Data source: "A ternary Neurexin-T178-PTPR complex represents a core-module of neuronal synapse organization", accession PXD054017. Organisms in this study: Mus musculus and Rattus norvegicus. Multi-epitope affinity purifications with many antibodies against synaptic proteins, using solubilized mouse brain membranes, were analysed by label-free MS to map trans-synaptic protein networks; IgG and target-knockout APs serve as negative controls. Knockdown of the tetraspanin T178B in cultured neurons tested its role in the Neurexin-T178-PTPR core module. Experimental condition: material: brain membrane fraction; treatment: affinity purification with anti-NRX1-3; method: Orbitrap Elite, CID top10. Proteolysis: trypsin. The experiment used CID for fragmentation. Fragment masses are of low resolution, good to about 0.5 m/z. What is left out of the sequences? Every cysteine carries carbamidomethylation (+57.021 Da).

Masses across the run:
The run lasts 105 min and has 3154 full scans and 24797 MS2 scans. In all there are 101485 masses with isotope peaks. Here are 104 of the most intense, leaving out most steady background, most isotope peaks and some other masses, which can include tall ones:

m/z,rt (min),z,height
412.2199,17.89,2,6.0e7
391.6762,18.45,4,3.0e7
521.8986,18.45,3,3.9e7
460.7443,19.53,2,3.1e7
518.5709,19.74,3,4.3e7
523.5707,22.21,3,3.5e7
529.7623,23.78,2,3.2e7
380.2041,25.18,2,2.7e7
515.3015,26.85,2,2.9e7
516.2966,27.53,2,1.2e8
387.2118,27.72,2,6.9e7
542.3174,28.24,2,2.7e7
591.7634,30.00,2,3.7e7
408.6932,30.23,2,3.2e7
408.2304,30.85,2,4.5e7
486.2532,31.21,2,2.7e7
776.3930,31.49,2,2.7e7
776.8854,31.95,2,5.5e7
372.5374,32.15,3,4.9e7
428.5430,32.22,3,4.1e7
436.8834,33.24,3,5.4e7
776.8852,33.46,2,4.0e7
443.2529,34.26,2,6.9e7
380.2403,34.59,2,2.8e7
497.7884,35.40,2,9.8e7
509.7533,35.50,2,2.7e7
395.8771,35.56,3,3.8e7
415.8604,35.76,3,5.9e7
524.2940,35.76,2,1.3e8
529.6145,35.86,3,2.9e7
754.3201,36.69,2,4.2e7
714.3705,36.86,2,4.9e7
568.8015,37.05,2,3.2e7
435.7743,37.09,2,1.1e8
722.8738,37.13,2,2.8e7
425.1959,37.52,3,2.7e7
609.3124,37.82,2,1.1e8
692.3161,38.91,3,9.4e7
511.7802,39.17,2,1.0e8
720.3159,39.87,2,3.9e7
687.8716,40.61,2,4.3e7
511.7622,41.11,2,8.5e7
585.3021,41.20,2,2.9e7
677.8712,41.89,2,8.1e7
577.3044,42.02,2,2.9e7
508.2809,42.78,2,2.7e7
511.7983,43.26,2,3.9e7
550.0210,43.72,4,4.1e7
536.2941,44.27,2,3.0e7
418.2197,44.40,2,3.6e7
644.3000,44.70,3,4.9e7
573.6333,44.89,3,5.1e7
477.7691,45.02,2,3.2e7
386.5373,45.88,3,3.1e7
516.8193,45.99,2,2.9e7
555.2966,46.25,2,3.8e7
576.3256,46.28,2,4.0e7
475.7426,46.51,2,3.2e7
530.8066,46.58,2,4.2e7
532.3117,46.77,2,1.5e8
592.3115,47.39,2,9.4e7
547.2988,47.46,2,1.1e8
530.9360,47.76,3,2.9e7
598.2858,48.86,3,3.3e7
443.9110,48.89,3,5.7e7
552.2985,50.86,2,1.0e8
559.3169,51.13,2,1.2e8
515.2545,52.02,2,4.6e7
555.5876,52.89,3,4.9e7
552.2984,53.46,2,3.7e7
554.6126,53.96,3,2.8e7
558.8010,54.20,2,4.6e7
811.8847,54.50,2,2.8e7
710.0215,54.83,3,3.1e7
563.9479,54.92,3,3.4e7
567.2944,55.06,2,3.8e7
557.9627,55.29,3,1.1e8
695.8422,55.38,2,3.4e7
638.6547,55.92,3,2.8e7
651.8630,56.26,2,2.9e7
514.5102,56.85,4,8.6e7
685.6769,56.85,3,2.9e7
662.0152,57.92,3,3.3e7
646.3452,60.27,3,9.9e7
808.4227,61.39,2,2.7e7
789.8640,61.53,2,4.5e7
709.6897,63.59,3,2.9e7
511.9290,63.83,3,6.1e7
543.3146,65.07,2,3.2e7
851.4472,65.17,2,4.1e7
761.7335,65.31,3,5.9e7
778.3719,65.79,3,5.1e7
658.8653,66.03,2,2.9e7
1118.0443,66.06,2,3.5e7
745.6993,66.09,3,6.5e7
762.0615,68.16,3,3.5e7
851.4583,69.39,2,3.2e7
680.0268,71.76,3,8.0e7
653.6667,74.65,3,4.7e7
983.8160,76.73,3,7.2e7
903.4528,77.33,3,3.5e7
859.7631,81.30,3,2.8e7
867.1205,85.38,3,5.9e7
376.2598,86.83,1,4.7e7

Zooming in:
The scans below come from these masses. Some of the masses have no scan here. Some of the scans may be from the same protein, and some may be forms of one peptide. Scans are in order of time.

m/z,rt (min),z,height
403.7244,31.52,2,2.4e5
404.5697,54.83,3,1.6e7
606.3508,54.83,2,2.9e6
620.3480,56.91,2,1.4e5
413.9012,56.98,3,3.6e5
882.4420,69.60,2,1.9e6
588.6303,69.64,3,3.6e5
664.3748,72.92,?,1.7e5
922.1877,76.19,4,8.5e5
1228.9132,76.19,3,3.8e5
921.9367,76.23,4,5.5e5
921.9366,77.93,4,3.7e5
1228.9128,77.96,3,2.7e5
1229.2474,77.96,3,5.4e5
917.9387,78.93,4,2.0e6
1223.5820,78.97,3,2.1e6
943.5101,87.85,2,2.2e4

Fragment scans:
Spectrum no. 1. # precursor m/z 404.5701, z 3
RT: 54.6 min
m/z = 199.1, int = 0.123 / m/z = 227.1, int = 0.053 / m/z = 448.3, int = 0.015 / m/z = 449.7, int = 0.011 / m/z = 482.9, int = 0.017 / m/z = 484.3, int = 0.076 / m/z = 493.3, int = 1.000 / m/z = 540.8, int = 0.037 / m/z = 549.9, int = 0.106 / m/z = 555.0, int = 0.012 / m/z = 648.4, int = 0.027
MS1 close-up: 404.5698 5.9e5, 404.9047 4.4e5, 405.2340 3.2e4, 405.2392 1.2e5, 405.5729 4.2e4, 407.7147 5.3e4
First choice: LISLHSLCLR
Match probability: 0.99
Competing matches: none found
Fragment assignments: 199.1: a2; 227.1: b2; 448.3: y3; 484.3: y8-H2O 2+; 493.3: y8 2+; 540.8: y9-H2O 2+; 549.9: y9 2+; 648.4: y5

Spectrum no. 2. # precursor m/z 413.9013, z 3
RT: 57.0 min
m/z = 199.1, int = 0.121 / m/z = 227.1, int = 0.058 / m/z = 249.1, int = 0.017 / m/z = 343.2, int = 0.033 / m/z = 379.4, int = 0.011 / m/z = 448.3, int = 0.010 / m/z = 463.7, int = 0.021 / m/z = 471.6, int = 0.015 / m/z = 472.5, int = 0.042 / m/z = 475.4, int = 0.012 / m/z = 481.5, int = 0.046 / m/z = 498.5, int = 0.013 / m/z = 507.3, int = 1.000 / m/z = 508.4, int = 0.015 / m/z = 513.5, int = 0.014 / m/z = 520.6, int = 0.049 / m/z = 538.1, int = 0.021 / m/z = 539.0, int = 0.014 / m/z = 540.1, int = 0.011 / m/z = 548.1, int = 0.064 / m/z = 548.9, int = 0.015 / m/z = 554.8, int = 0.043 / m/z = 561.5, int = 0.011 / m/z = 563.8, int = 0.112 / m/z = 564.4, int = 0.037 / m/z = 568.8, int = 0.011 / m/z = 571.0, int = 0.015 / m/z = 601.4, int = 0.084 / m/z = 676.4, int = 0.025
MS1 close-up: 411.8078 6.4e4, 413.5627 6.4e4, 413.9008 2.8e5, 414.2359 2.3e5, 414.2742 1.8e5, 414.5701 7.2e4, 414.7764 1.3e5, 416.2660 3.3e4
Relative to scan 1, the neutral mass is about 27.99 Da heavier. Shared peaks include that scan's b2. Moved by the same mass, divided by the ion's charge: scan 1's y5 to 676.4, y8 2+ to 507.3, y9 2+ to 563.8.
First choice: LISLHS[Formyl]LCLR
Match probability: 0.90
Competing matches: none found
Fragment assignments: 199.1: a2; 227.1: b2; 463.7: y7 2+; 507.3: y8 2+; 554.8: y9-H2O 2+; 563.8: y9 2+; 564.4: b5; 676.4: y5

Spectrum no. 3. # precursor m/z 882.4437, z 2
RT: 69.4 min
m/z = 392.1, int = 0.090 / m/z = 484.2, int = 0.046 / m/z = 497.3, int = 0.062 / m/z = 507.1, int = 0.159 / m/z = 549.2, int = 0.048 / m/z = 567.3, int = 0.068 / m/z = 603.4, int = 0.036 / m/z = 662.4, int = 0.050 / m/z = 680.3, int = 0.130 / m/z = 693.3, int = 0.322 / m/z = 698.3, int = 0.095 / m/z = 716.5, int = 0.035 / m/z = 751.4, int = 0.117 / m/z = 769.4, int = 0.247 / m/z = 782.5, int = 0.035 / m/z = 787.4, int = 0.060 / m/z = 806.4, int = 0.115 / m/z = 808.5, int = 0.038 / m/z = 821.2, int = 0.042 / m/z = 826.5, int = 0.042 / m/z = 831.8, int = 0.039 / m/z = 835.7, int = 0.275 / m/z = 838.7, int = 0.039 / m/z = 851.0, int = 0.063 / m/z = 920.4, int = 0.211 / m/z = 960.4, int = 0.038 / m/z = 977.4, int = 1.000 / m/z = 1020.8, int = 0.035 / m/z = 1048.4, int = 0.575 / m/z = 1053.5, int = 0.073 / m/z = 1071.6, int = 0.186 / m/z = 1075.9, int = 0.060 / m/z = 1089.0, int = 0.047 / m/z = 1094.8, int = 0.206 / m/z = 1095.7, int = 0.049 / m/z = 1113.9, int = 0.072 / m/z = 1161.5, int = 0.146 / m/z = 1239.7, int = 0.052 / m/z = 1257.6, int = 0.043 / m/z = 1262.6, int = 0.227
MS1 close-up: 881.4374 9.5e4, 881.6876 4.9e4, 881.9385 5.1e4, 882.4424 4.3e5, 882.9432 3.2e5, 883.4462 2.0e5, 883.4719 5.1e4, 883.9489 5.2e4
First choice: SLTSITLAGNLWDCGR
Match probability: 0.99
Competing matches: none found
Fragment assignments: 392.1: y3; 484.2: b5-H2O; 507.1: y4; 603.4: b6; 693.3: y5; 698.3: b7-H2O; 716.5: b7; 769.4: b8-H2O; 782.5: y14 2+; 787.4: b8; 806.4: y6; 826.5: b9-H2O; 920.4: y7; 960.4: y8-NH3; 977.4: y8; 1048.4: y9; 1071.6: b11; 1161.5: y10; 1239.7: b12-H2O; 1257.6: b12; 1262.6: y11

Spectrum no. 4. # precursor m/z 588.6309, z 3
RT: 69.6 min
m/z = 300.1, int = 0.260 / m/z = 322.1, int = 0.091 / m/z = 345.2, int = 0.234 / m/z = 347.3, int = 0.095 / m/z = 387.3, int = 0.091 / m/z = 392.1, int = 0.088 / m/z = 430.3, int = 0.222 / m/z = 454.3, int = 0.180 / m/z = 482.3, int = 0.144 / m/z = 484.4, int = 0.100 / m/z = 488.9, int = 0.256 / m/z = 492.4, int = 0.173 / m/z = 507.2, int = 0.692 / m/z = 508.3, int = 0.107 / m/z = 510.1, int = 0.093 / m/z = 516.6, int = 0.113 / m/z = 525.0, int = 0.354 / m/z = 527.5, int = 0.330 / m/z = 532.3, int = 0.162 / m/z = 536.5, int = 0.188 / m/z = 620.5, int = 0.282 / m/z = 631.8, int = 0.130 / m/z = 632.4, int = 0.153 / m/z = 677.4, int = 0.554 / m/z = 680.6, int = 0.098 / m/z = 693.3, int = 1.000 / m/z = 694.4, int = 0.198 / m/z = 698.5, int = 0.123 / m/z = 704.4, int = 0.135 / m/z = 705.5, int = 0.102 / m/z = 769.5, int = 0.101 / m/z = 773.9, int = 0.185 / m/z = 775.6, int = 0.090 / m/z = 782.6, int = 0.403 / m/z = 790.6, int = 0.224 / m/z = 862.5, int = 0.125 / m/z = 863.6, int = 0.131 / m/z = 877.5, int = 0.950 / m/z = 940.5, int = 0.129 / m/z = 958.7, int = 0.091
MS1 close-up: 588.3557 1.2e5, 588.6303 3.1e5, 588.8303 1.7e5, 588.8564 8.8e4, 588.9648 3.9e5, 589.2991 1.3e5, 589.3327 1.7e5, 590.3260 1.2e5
Same neutral mass as scan 3, at another charge and at about the same time. Shared peaks include scan 3's y3, y4, y5 and y14 2+.
First choice: SLTSITLAGNLWDCGR
Match probability: 0.99
Competing matches: none found
Fragment assignments: 347.3: y5 2+; 392.1: y3; 507.2: y4; 508.3: y4 M+1; 525.0: y9 2+; 527.5: b11-H2O 2+; 536.5: b11 2+; 620.5: b12-H2O 2+; 631.8: y11 2+; 693.3: y5; 694.4: y5 M+1; 698.5: b7-H2O; 769.5: b8-H2O; 782.6: y14 2+; 940.5: b10-H2O; 958.7: b10

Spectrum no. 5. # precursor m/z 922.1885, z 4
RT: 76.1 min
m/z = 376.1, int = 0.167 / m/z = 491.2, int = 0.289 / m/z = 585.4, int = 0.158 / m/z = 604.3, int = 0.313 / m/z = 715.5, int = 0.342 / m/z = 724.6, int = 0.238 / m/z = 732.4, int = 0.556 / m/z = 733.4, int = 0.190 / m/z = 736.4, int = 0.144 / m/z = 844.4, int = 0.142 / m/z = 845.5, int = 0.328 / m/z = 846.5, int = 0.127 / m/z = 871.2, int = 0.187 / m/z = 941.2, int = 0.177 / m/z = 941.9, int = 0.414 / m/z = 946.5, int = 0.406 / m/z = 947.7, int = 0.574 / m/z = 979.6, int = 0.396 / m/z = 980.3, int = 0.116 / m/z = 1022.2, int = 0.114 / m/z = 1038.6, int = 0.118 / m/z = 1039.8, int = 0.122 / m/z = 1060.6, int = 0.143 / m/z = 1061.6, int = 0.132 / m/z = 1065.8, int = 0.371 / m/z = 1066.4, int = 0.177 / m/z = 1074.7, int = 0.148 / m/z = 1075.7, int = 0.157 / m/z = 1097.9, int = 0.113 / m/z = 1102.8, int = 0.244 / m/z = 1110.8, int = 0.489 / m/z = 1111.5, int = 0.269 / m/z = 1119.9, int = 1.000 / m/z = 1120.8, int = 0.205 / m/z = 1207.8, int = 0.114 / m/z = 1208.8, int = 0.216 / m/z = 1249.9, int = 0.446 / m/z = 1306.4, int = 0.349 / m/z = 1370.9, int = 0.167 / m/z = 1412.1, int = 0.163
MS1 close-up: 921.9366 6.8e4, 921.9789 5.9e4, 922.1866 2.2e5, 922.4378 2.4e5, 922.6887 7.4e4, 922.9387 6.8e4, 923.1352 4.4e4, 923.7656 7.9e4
First choice: MDLSGNEIEYM[Oxidation]EPHVFETVPYLQTLQLDSNR as its M+1 isotope
Match probability: 0.45
Competing matches: M[Oxidation]DLSGNEIEYMEPHVFETVPYLQTLQLDSNR as its M+1 isotope (0.25); MDLSGN[Deamidated]EIEYM[Oxidation]EPHVFETVPYLQTLQLDSNR (0.10)
Fragment assignments under the best match: 376.1: y3; 491.2: y4; 604.3: y5; 724.6: y12 2+; 732.4: y6; 733.4: y6 M+1; 845.5: y7; 846.5: y7 M+1; 946.5: y8; 980.3: y24 3+; 1074.7: y9; 1119.9: b19 2+; 1249.9: b21 2+; 1306.4: b22 2+; 1412.1: b24-NH3 2+ or b24-H2O 2+

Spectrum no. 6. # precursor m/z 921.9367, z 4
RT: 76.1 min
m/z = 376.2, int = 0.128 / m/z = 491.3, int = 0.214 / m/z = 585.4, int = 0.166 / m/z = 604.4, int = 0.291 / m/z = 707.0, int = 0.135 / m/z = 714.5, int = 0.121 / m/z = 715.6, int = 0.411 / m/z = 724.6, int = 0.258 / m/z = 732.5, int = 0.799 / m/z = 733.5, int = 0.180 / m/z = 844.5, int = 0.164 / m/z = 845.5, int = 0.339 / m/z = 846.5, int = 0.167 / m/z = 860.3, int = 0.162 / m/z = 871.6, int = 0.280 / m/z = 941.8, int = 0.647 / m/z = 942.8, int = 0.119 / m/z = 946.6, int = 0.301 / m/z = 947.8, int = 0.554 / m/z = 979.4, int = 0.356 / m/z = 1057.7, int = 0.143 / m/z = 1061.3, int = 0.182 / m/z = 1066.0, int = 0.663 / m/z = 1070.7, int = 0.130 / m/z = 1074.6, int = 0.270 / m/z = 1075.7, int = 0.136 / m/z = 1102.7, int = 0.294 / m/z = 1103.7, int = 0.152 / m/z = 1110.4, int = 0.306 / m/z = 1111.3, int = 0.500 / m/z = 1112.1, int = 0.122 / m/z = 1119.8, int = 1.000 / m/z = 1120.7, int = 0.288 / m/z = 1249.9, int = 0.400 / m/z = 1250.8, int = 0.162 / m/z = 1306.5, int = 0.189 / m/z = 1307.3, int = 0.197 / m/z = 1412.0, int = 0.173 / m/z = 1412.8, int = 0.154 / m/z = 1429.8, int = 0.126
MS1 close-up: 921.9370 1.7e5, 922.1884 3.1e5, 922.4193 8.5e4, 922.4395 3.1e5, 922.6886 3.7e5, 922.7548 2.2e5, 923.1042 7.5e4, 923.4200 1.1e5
First choice: MDLSGNEIEYM[Oxidation]EPHVFETVPYLQTLQLDSNR
Match probability: 0.75
Competing matches: M[Oxidation]DLSGNEIEYMEPHVFETVPYLQTLQLDSNR (0.10)
Fragment assignments under the best match: 376.2: y3; 491.3: y4; 604.4: y5; 714.5: y6-H2O; 724.6: y12 2+; 732.5: y6; 733.5: y6 M+1; 845.5: y7; 846.5: y7 M+1; 946.6: y8; 1057.7: y9-NH3; 1074.6: y9; 1075.7: y9 M+1; 1119.8: b19 2+; 1249.9: b21 2+; 1306.5: b22 2+; 1429.8: y12-H2O

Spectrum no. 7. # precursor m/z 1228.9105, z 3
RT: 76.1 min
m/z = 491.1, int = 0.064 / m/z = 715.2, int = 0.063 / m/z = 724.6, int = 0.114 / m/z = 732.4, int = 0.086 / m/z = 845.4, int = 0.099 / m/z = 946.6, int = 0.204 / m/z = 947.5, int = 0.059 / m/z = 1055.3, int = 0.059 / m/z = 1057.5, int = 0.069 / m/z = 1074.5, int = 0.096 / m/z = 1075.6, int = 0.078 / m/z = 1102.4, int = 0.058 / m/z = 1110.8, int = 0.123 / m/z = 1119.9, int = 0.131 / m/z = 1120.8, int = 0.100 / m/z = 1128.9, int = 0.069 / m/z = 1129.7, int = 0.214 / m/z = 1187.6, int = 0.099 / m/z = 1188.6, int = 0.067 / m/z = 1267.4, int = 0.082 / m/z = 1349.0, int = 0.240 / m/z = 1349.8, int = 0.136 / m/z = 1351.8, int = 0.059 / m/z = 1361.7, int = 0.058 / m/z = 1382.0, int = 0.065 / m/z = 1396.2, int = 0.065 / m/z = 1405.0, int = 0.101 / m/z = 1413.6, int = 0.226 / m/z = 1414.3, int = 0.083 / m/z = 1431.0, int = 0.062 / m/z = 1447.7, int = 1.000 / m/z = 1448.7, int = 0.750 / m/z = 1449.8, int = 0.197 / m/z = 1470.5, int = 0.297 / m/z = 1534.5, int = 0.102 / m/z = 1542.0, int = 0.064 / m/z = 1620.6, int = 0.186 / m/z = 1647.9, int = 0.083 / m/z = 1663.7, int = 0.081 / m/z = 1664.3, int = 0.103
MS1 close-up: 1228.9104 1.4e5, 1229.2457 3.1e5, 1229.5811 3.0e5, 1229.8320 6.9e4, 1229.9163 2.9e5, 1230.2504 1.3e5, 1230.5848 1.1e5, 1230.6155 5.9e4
First choice: MDLSGNEIEYM[Oxidation]EPHVFETVPYLQTLQLDSNR
Match probability: 0.85
Competing matches: none found
Fragment assignments: 491.1: y4; 724.6: y12 2+; 732.4: y6; 845.4: y7; 946.6: y8; 947.5: y8 M+1; 1057.5: y9-NH3; 1074.5: y9; 1075.6: y9 M+1; 1128.9: y19 2+; 1187.6: y10; 1188.6: y10 M+1; 1267.4: y21 2+; 1349.0: y22 2+; 1413.6: y23 2+; 1447.7: y12; 1448.7: y12 M+1; 1534.5: y25 2+; 1647.9: y14; 1663.7: y28 2+

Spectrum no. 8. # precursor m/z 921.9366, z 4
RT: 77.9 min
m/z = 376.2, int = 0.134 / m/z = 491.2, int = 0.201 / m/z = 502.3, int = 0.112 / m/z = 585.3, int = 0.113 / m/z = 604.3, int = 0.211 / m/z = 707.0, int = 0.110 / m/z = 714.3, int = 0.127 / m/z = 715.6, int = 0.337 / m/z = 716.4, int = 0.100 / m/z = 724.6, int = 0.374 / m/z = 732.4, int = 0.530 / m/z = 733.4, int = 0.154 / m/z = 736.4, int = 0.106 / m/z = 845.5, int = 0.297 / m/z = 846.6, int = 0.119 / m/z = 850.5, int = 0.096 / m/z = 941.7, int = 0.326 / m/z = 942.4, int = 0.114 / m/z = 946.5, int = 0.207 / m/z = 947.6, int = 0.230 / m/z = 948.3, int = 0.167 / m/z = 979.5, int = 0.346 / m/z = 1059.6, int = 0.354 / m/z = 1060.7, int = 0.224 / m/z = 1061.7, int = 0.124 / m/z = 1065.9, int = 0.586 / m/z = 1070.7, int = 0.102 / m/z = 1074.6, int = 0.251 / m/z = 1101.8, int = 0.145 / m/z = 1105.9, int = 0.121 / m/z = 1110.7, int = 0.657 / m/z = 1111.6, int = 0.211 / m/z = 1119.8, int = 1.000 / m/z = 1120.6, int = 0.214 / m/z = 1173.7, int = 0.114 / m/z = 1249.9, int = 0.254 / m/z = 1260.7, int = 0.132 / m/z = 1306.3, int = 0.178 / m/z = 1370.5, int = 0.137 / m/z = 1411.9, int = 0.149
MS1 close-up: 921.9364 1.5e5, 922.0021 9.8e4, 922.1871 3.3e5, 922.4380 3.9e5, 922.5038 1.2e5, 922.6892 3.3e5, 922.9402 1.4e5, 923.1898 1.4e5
The same neutral mass as scan 7, at another charge, but 2 min later. The peaks in common include that scan's y4, y6, y7, y8, y9 and y12 2+.
First choice: MDLSGNEIEYM[Oxidation]EPHVFETVPYLQTLQLDSNR
Match probability: 0.50
Competing matches: M[Oxidation]DLSGNEIEYMEPHVFETVPYLQTLQLDSNR (0.35)
Fragment assignments under the best match: 376.2: y3; 491.2: y4; 604.3: y5; 714.3: y6-H2O; 724.6: y12 2+; 732.4: y6; 733.4: y6 M+1; 845.5: y7; 846.6: y7 M+1; 946.5: y8; 1074.6: y9; 1110.7: b19-H2O 2+; 1119.8: b19 2+; 1249.9: b21 2+; 1306.3: b22 2+; 1370.5: b23 2+; 1411.9: b24-H2O 2+

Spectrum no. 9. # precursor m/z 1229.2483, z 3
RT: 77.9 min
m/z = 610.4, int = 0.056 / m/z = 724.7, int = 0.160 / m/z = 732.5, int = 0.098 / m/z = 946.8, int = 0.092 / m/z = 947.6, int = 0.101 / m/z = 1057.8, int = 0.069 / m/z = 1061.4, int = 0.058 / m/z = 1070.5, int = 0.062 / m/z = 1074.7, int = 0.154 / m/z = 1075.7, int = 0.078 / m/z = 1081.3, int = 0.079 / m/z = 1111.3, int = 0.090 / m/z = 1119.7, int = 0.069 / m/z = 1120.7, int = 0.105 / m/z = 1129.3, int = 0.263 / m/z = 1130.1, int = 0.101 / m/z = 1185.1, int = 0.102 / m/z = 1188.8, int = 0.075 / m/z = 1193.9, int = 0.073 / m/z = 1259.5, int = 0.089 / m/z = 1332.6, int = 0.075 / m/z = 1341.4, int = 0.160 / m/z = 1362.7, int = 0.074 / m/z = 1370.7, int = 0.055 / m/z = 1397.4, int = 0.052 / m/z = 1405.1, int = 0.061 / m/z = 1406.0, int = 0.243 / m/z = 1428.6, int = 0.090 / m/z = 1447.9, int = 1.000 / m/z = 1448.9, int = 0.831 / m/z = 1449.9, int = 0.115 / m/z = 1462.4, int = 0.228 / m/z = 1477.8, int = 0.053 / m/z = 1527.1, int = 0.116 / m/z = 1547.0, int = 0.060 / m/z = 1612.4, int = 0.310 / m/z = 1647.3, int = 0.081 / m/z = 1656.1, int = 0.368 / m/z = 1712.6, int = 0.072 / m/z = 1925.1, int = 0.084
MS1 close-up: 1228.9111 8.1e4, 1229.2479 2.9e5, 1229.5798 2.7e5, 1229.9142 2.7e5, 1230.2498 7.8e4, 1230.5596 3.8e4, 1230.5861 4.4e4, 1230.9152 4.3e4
First choice: M[Oxidation]DLSGNEIEYMEPHVFETVPYLQ[Deamidated]TLQLDSNR
Match probability: 0.50
Competing matches: M[Oxidation]DLSGNEIEYMEPHVFETVPYLQTLQLDSN[Deamidated]R (0.10)
Fragment assignments under the best match: 732.5: y6; 946.8: y8 or b16-NH3 2+; 1057.8: y9-H2O; 1081.3: y18 2+; 1119.7: b19 2+; 1120.7: y19-H2O 2+; 1185.1: y20-H2O 2+; 1188.8: y10; 1259.5: y21 2+; 1341.4: y22 2+; 1370.7: b23 2+; 1406.0: y23 2+; 1428.6: b12; 1448.9: y12; 1449.9: y12 M+1; 1462.4: y24 2+; 1477.8: b25 2+; 1527.1: y25 2+; 1612.4: y27 2+; 1656.1: y28 2+ or b28 2+; 1712.6: y29 2+; 1925.1: y16

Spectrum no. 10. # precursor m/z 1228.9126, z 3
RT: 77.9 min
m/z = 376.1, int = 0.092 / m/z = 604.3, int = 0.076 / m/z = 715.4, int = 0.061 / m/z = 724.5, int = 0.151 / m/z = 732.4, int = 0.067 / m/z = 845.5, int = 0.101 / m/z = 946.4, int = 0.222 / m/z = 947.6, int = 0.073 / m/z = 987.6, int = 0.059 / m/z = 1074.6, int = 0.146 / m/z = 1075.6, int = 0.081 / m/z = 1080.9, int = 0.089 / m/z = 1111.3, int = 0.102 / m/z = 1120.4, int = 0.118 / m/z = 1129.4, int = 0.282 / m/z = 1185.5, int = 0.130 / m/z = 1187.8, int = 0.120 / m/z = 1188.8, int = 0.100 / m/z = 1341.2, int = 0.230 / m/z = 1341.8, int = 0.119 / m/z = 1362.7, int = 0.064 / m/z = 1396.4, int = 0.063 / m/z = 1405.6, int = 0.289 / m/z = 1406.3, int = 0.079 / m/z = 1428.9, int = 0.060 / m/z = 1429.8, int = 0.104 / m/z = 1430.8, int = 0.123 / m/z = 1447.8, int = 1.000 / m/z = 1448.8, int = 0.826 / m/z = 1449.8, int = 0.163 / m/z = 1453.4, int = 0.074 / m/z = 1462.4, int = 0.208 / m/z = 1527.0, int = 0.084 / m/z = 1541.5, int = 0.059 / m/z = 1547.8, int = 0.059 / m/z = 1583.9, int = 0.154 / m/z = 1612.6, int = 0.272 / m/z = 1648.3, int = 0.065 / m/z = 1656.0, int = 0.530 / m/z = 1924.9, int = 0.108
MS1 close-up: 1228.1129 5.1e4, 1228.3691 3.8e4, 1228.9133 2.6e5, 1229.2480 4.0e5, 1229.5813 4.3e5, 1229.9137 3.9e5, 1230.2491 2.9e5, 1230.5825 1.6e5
Same precursor as scan 7, but 2 min later. A modification may sit on another residue here, which would move the fragments between the two sites. Shared peaks include scan 7's y6, y7, y8, y9, y10, y12, y12 2+ and y19 2+.
First choice: M[Oxidation]DLSGNEIEYMEPHVFETVPYLQTLQLDSNR
Match probability: 0.75
Competing matches: MDLSGNEIEYM[Oxidation]EPHVFETVPYLQTLQLDSNR (0.15)
Fragment assignments under the best match: 376.1: y3 or b3; 604.3: y5; 724.5: y12 2+; 732.4: y6; 845.5: y7; 946.4: y8; 947.6: y8 M+1; 987.6: b9-H2O; 1074.6: y9; 1075.6: y9 M+1; 1080.9: y18 2+; 1120.4: y19-H2O 2+; 1129.4: y19 2+; 1187.8: y10; 1188.8: y10 M+1; 1396.4: y23-H2O 2+; 1405.6: y23 2+; 1428.9: b12; 1429.8: y12-H2O; 1430.8: y12-NH3; 1447.8: y12; 1448.8: y12 M+1; 1541.5: b26 2+

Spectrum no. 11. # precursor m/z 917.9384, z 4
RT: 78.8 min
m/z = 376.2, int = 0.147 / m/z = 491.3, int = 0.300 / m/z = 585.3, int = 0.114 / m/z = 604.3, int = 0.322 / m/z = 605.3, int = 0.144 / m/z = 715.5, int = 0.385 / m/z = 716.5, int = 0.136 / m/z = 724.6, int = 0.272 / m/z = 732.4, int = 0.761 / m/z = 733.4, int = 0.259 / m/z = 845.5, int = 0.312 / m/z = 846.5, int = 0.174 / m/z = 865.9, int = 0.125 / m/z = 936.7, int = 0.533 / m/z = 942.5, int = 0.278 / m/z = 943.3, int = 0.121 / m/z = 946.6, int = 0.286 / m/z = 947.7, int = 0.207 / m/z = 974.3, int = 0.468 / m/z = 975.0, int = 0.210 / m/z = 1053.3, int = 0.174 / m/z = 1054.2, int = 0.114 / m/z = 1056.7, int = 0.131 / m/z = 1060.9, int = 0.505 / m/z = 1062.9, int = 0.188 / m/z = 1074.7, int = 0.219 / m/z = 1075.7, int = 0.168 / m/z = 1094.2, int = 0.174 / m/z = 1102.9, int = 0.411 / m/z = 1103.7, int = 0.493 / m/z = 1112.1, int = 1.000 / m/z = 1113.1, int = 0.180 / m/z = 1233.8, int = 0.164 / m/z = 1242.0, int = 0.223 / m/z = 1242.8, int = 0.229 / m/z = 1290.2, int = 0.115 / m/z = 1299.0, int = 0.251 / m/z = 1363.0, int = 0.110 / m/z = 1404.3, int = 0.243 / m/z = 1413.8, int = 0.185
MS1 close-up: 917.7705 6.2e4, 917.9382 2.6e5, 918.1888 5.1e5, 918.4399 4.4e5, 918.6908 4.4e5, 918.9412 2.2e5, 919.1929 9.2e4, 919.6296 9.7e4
Relative to scan 7, the neutral mass is about 15.99 Da lighter. Recurring here: scan 7's y4, y6, y7, y8, y9 and y12 2+.
First choice: MDLSGNEIEYMEPHVFETVPYLQTLQLDSNR
Match probability: 0.90
Competing matches: none found
Fragment assignments: 376.2: y3; 491.3: y4; 604.3: y5; 605.3: y5 M+1; 724.6: y12 2+; 732.4: y6; 733.4: y6 M+1; 845.5: y7; 846.5: y7 M+1; 946.6: y8; 947.7: y8 M+1; 975.0: y24 3+; 1056.7: y9-H2O; 1074.7: y9; 1075.7: y9 M+1; 1242.0: b21 2+

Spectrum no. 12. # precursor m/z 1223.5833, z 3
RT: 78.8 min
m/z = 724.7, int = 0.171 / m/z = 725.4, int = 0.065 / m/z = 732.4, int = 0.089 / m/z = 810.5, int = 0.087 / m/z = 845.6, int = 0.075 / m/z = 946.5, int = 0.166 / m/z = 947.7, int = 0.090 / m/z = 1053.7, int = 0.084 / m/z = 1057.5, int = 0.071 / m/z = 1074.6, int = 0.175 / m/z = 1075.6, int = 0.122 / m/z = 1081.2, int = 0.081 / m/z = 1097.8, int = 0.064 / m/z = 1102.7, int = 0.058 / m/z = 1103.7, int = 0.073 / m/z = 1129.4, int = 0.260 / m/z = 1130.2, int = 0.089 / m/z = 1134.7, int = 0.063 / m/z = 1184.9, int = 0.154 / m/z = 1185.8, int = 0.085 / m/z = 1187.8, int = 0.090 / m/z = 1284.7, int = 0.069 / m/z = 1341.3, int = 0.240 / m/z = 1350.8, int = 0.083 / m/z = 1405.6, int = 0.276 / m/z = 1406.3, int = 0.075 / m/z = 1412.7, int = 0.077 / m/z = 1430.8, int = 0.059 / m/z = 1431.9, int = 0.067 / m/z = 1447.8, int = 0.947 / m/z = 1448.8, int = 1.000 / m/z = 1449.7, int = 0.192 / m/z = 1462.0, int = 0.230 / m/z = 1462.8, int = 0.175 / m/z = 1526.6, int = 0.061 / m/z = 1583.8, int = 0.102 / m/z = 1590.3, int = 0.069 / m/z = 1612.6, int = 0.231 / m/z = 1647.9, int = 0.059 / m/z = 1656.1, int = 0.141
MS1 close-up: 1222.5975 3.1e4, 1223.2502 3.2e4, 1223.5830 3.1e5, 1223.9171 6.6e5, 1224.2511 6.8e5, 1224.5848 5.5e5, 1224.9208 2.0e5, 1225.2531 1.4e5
Same neutral mass as scan 11, in a different charge state and at about the same time. Recurring here: scan 11's y6, y7, y8, y9 and y12 2+.
First choice: MDLSGNEIEYMEPHVFETVPYLQTLQLDSNR
Match probability: 0.90
Competing matches: none found
Fragment assignments: 724.7: y12 2+; 732.4: y6; 845.6: y7; 946.5: y8; 947.7: y8 M+1; 1057.5: y9-NH3; 1074.6: y9; 1075.6: y9 M+1; 1102.7: b19-H2O 2+; 1129.4: y19 2+; 1134.7: b10-H2O; 1184.9: y20-H2O 2+; 1187.8: y10; 1350.8: y11; 1405.6: y23 2+; 1430.8: y12-NH3; 1447.8: y12; 1448.8: y12 M+1; 1462.0: y24 2+; 1526.6: y25 2+; 1647.9: y14

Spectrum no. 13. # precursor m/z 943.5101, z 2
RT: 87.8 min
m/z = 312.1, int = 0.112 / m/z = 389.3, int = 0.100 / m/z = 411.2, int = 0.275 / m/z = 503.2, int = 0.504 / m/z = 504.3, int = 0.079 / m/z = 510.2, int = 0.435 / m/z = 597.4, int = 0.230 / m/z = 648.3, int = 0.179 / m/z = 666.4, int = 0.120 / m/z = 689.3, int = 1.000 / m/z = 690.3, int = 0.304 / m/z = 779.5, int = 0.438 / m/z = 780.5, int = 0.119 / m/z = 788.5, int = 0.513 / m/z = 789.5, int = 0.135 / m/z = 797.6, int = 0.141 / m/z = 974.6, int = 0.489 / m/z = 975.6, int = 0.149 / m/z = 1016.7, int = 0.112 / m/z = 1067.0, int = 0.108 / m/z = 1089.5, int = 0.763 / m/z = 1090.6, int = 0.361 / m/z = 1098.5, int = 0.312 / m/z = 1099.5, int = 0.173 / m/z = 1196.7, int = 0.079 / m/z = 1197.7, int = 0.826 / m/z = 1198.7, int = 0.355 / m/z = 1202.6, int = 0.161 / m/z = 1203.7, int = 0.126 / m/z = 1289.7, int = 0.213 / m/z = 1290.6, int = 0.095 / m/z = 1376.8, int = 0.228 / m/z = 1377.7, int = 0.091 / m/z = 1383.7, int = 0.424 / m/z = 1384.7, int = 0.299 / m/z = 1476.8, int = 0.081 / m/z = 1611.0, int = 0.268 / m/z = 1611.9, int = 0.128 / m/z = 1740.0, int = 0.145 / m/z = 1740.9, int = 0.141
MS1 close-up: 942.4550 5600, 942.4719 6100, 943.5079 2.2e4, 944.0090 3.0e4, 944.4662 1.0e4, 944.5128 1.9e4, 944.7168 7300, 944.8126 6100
First choice: [Formyl]-VAIVVSSLDWVWNLEK
Match probability: 0.90
Competing matches: none found
Fragment assignments: 312.1: b3; 389.3: y3; 411.2: b4; 503.2: y4; 504.3: y4 M+1; 510.2: b5; 597.4: b6; 666.4: b7-H2O; 689.3: y5; 690.3: y5 M+1; 788.5: y6; 789.5: y6 M+1; 797.6: b8; 974.6: y7; 975.6: y7 M+1; 1089.5: y8; 1090.6: y8 M+1; 1098.5: b10; 1099.5: b10 M+1; 1197.7: b11; 1198.7: b11 M+1; 1202.6: y9; 1203.7: y9 M+1; 1289.7: y10; 1290.6: y10 M+1; 1376.8: y11; 1377.7: y11 M+1; 1383.7: b12; 1384.7: b12 M+1; 1611.0: b14; 1611.9: b14 M+1; 1740.0: b15; 1740.9: b15 M+1

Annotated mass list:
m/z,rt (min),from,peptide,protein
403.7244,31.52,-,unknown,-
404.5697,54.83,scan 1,LISLHSLCLR,Lrrtm1
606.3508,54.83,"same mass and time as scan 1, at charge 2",LISLHSLCLR,Lrrtm1
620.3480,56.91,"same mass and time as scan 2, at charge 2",LISLHS[Formyl]LCLR,Lrrtm1
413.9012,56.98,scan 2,LISLHS[Formyl]LCLR,Lrrtm1
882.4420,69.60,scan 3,SLTSITLAGNLWDCGR,Lrrtm1
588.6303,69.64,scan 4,SLTSITLAGNLWDCGR,Lrrtm1
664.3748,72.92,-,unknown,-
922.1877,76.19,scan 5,MDLSGNEIEYM[Oxidation]EPHVFETVPYLQTLQLDSNR as its M+1 isotope (modification uncertain),Lrrtm1
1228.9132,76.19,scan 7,MDLSGNEIEYM[Oxidation]EPHVFETVPYLQTLQLDSNR,Lrrtm1
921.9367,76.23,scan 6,MDLSGNEIEYM[Oxidation]EPHVFETVPYLQTLQLDSNR (site uncertain),Lrrtm1
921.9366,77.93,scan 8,MDLSGNEIEYM[Oxidation]EPHVFETVPYLQTLQLDSNR (site uncertain),Lrrtm1
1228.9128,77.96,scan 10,M[Oxidation]DLSGNEIEYMEPHVFETVPYLQTLQLDSNR (site uncertain),Lrrtm1
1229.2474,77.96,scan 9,M[Oxidation]DLSGNEIEYMEPHVFETVPYLQ[Deamidated]TLQLDSNR (uncertain),"Lrrtm1, if the peptide is right"
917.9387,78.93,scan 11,MDLSGNEIEYMEPHVFETVPYLQTLQLDSNR,Lrrtm1
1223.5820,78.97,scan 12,MDLSGNEIEYMEPHVFETVPYLQTLQLDSNR,Lrrtm1
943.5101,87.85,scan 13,[Formyl]-VAIVVSSLDWVWNLEK,Lrrtm1

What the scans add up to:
- Scans 1, 2, 3, 4, 5, 6, 7, 8, 10, 11, 12 and 13: 4 peptides of Leucine-rich repeat transmembrane neuronal protein 1 (Lrrtm1, Q8K377). These scans cover residues 232-241, 245-291 and 305-320 of its 522 residues. Scan 9 may belong here too.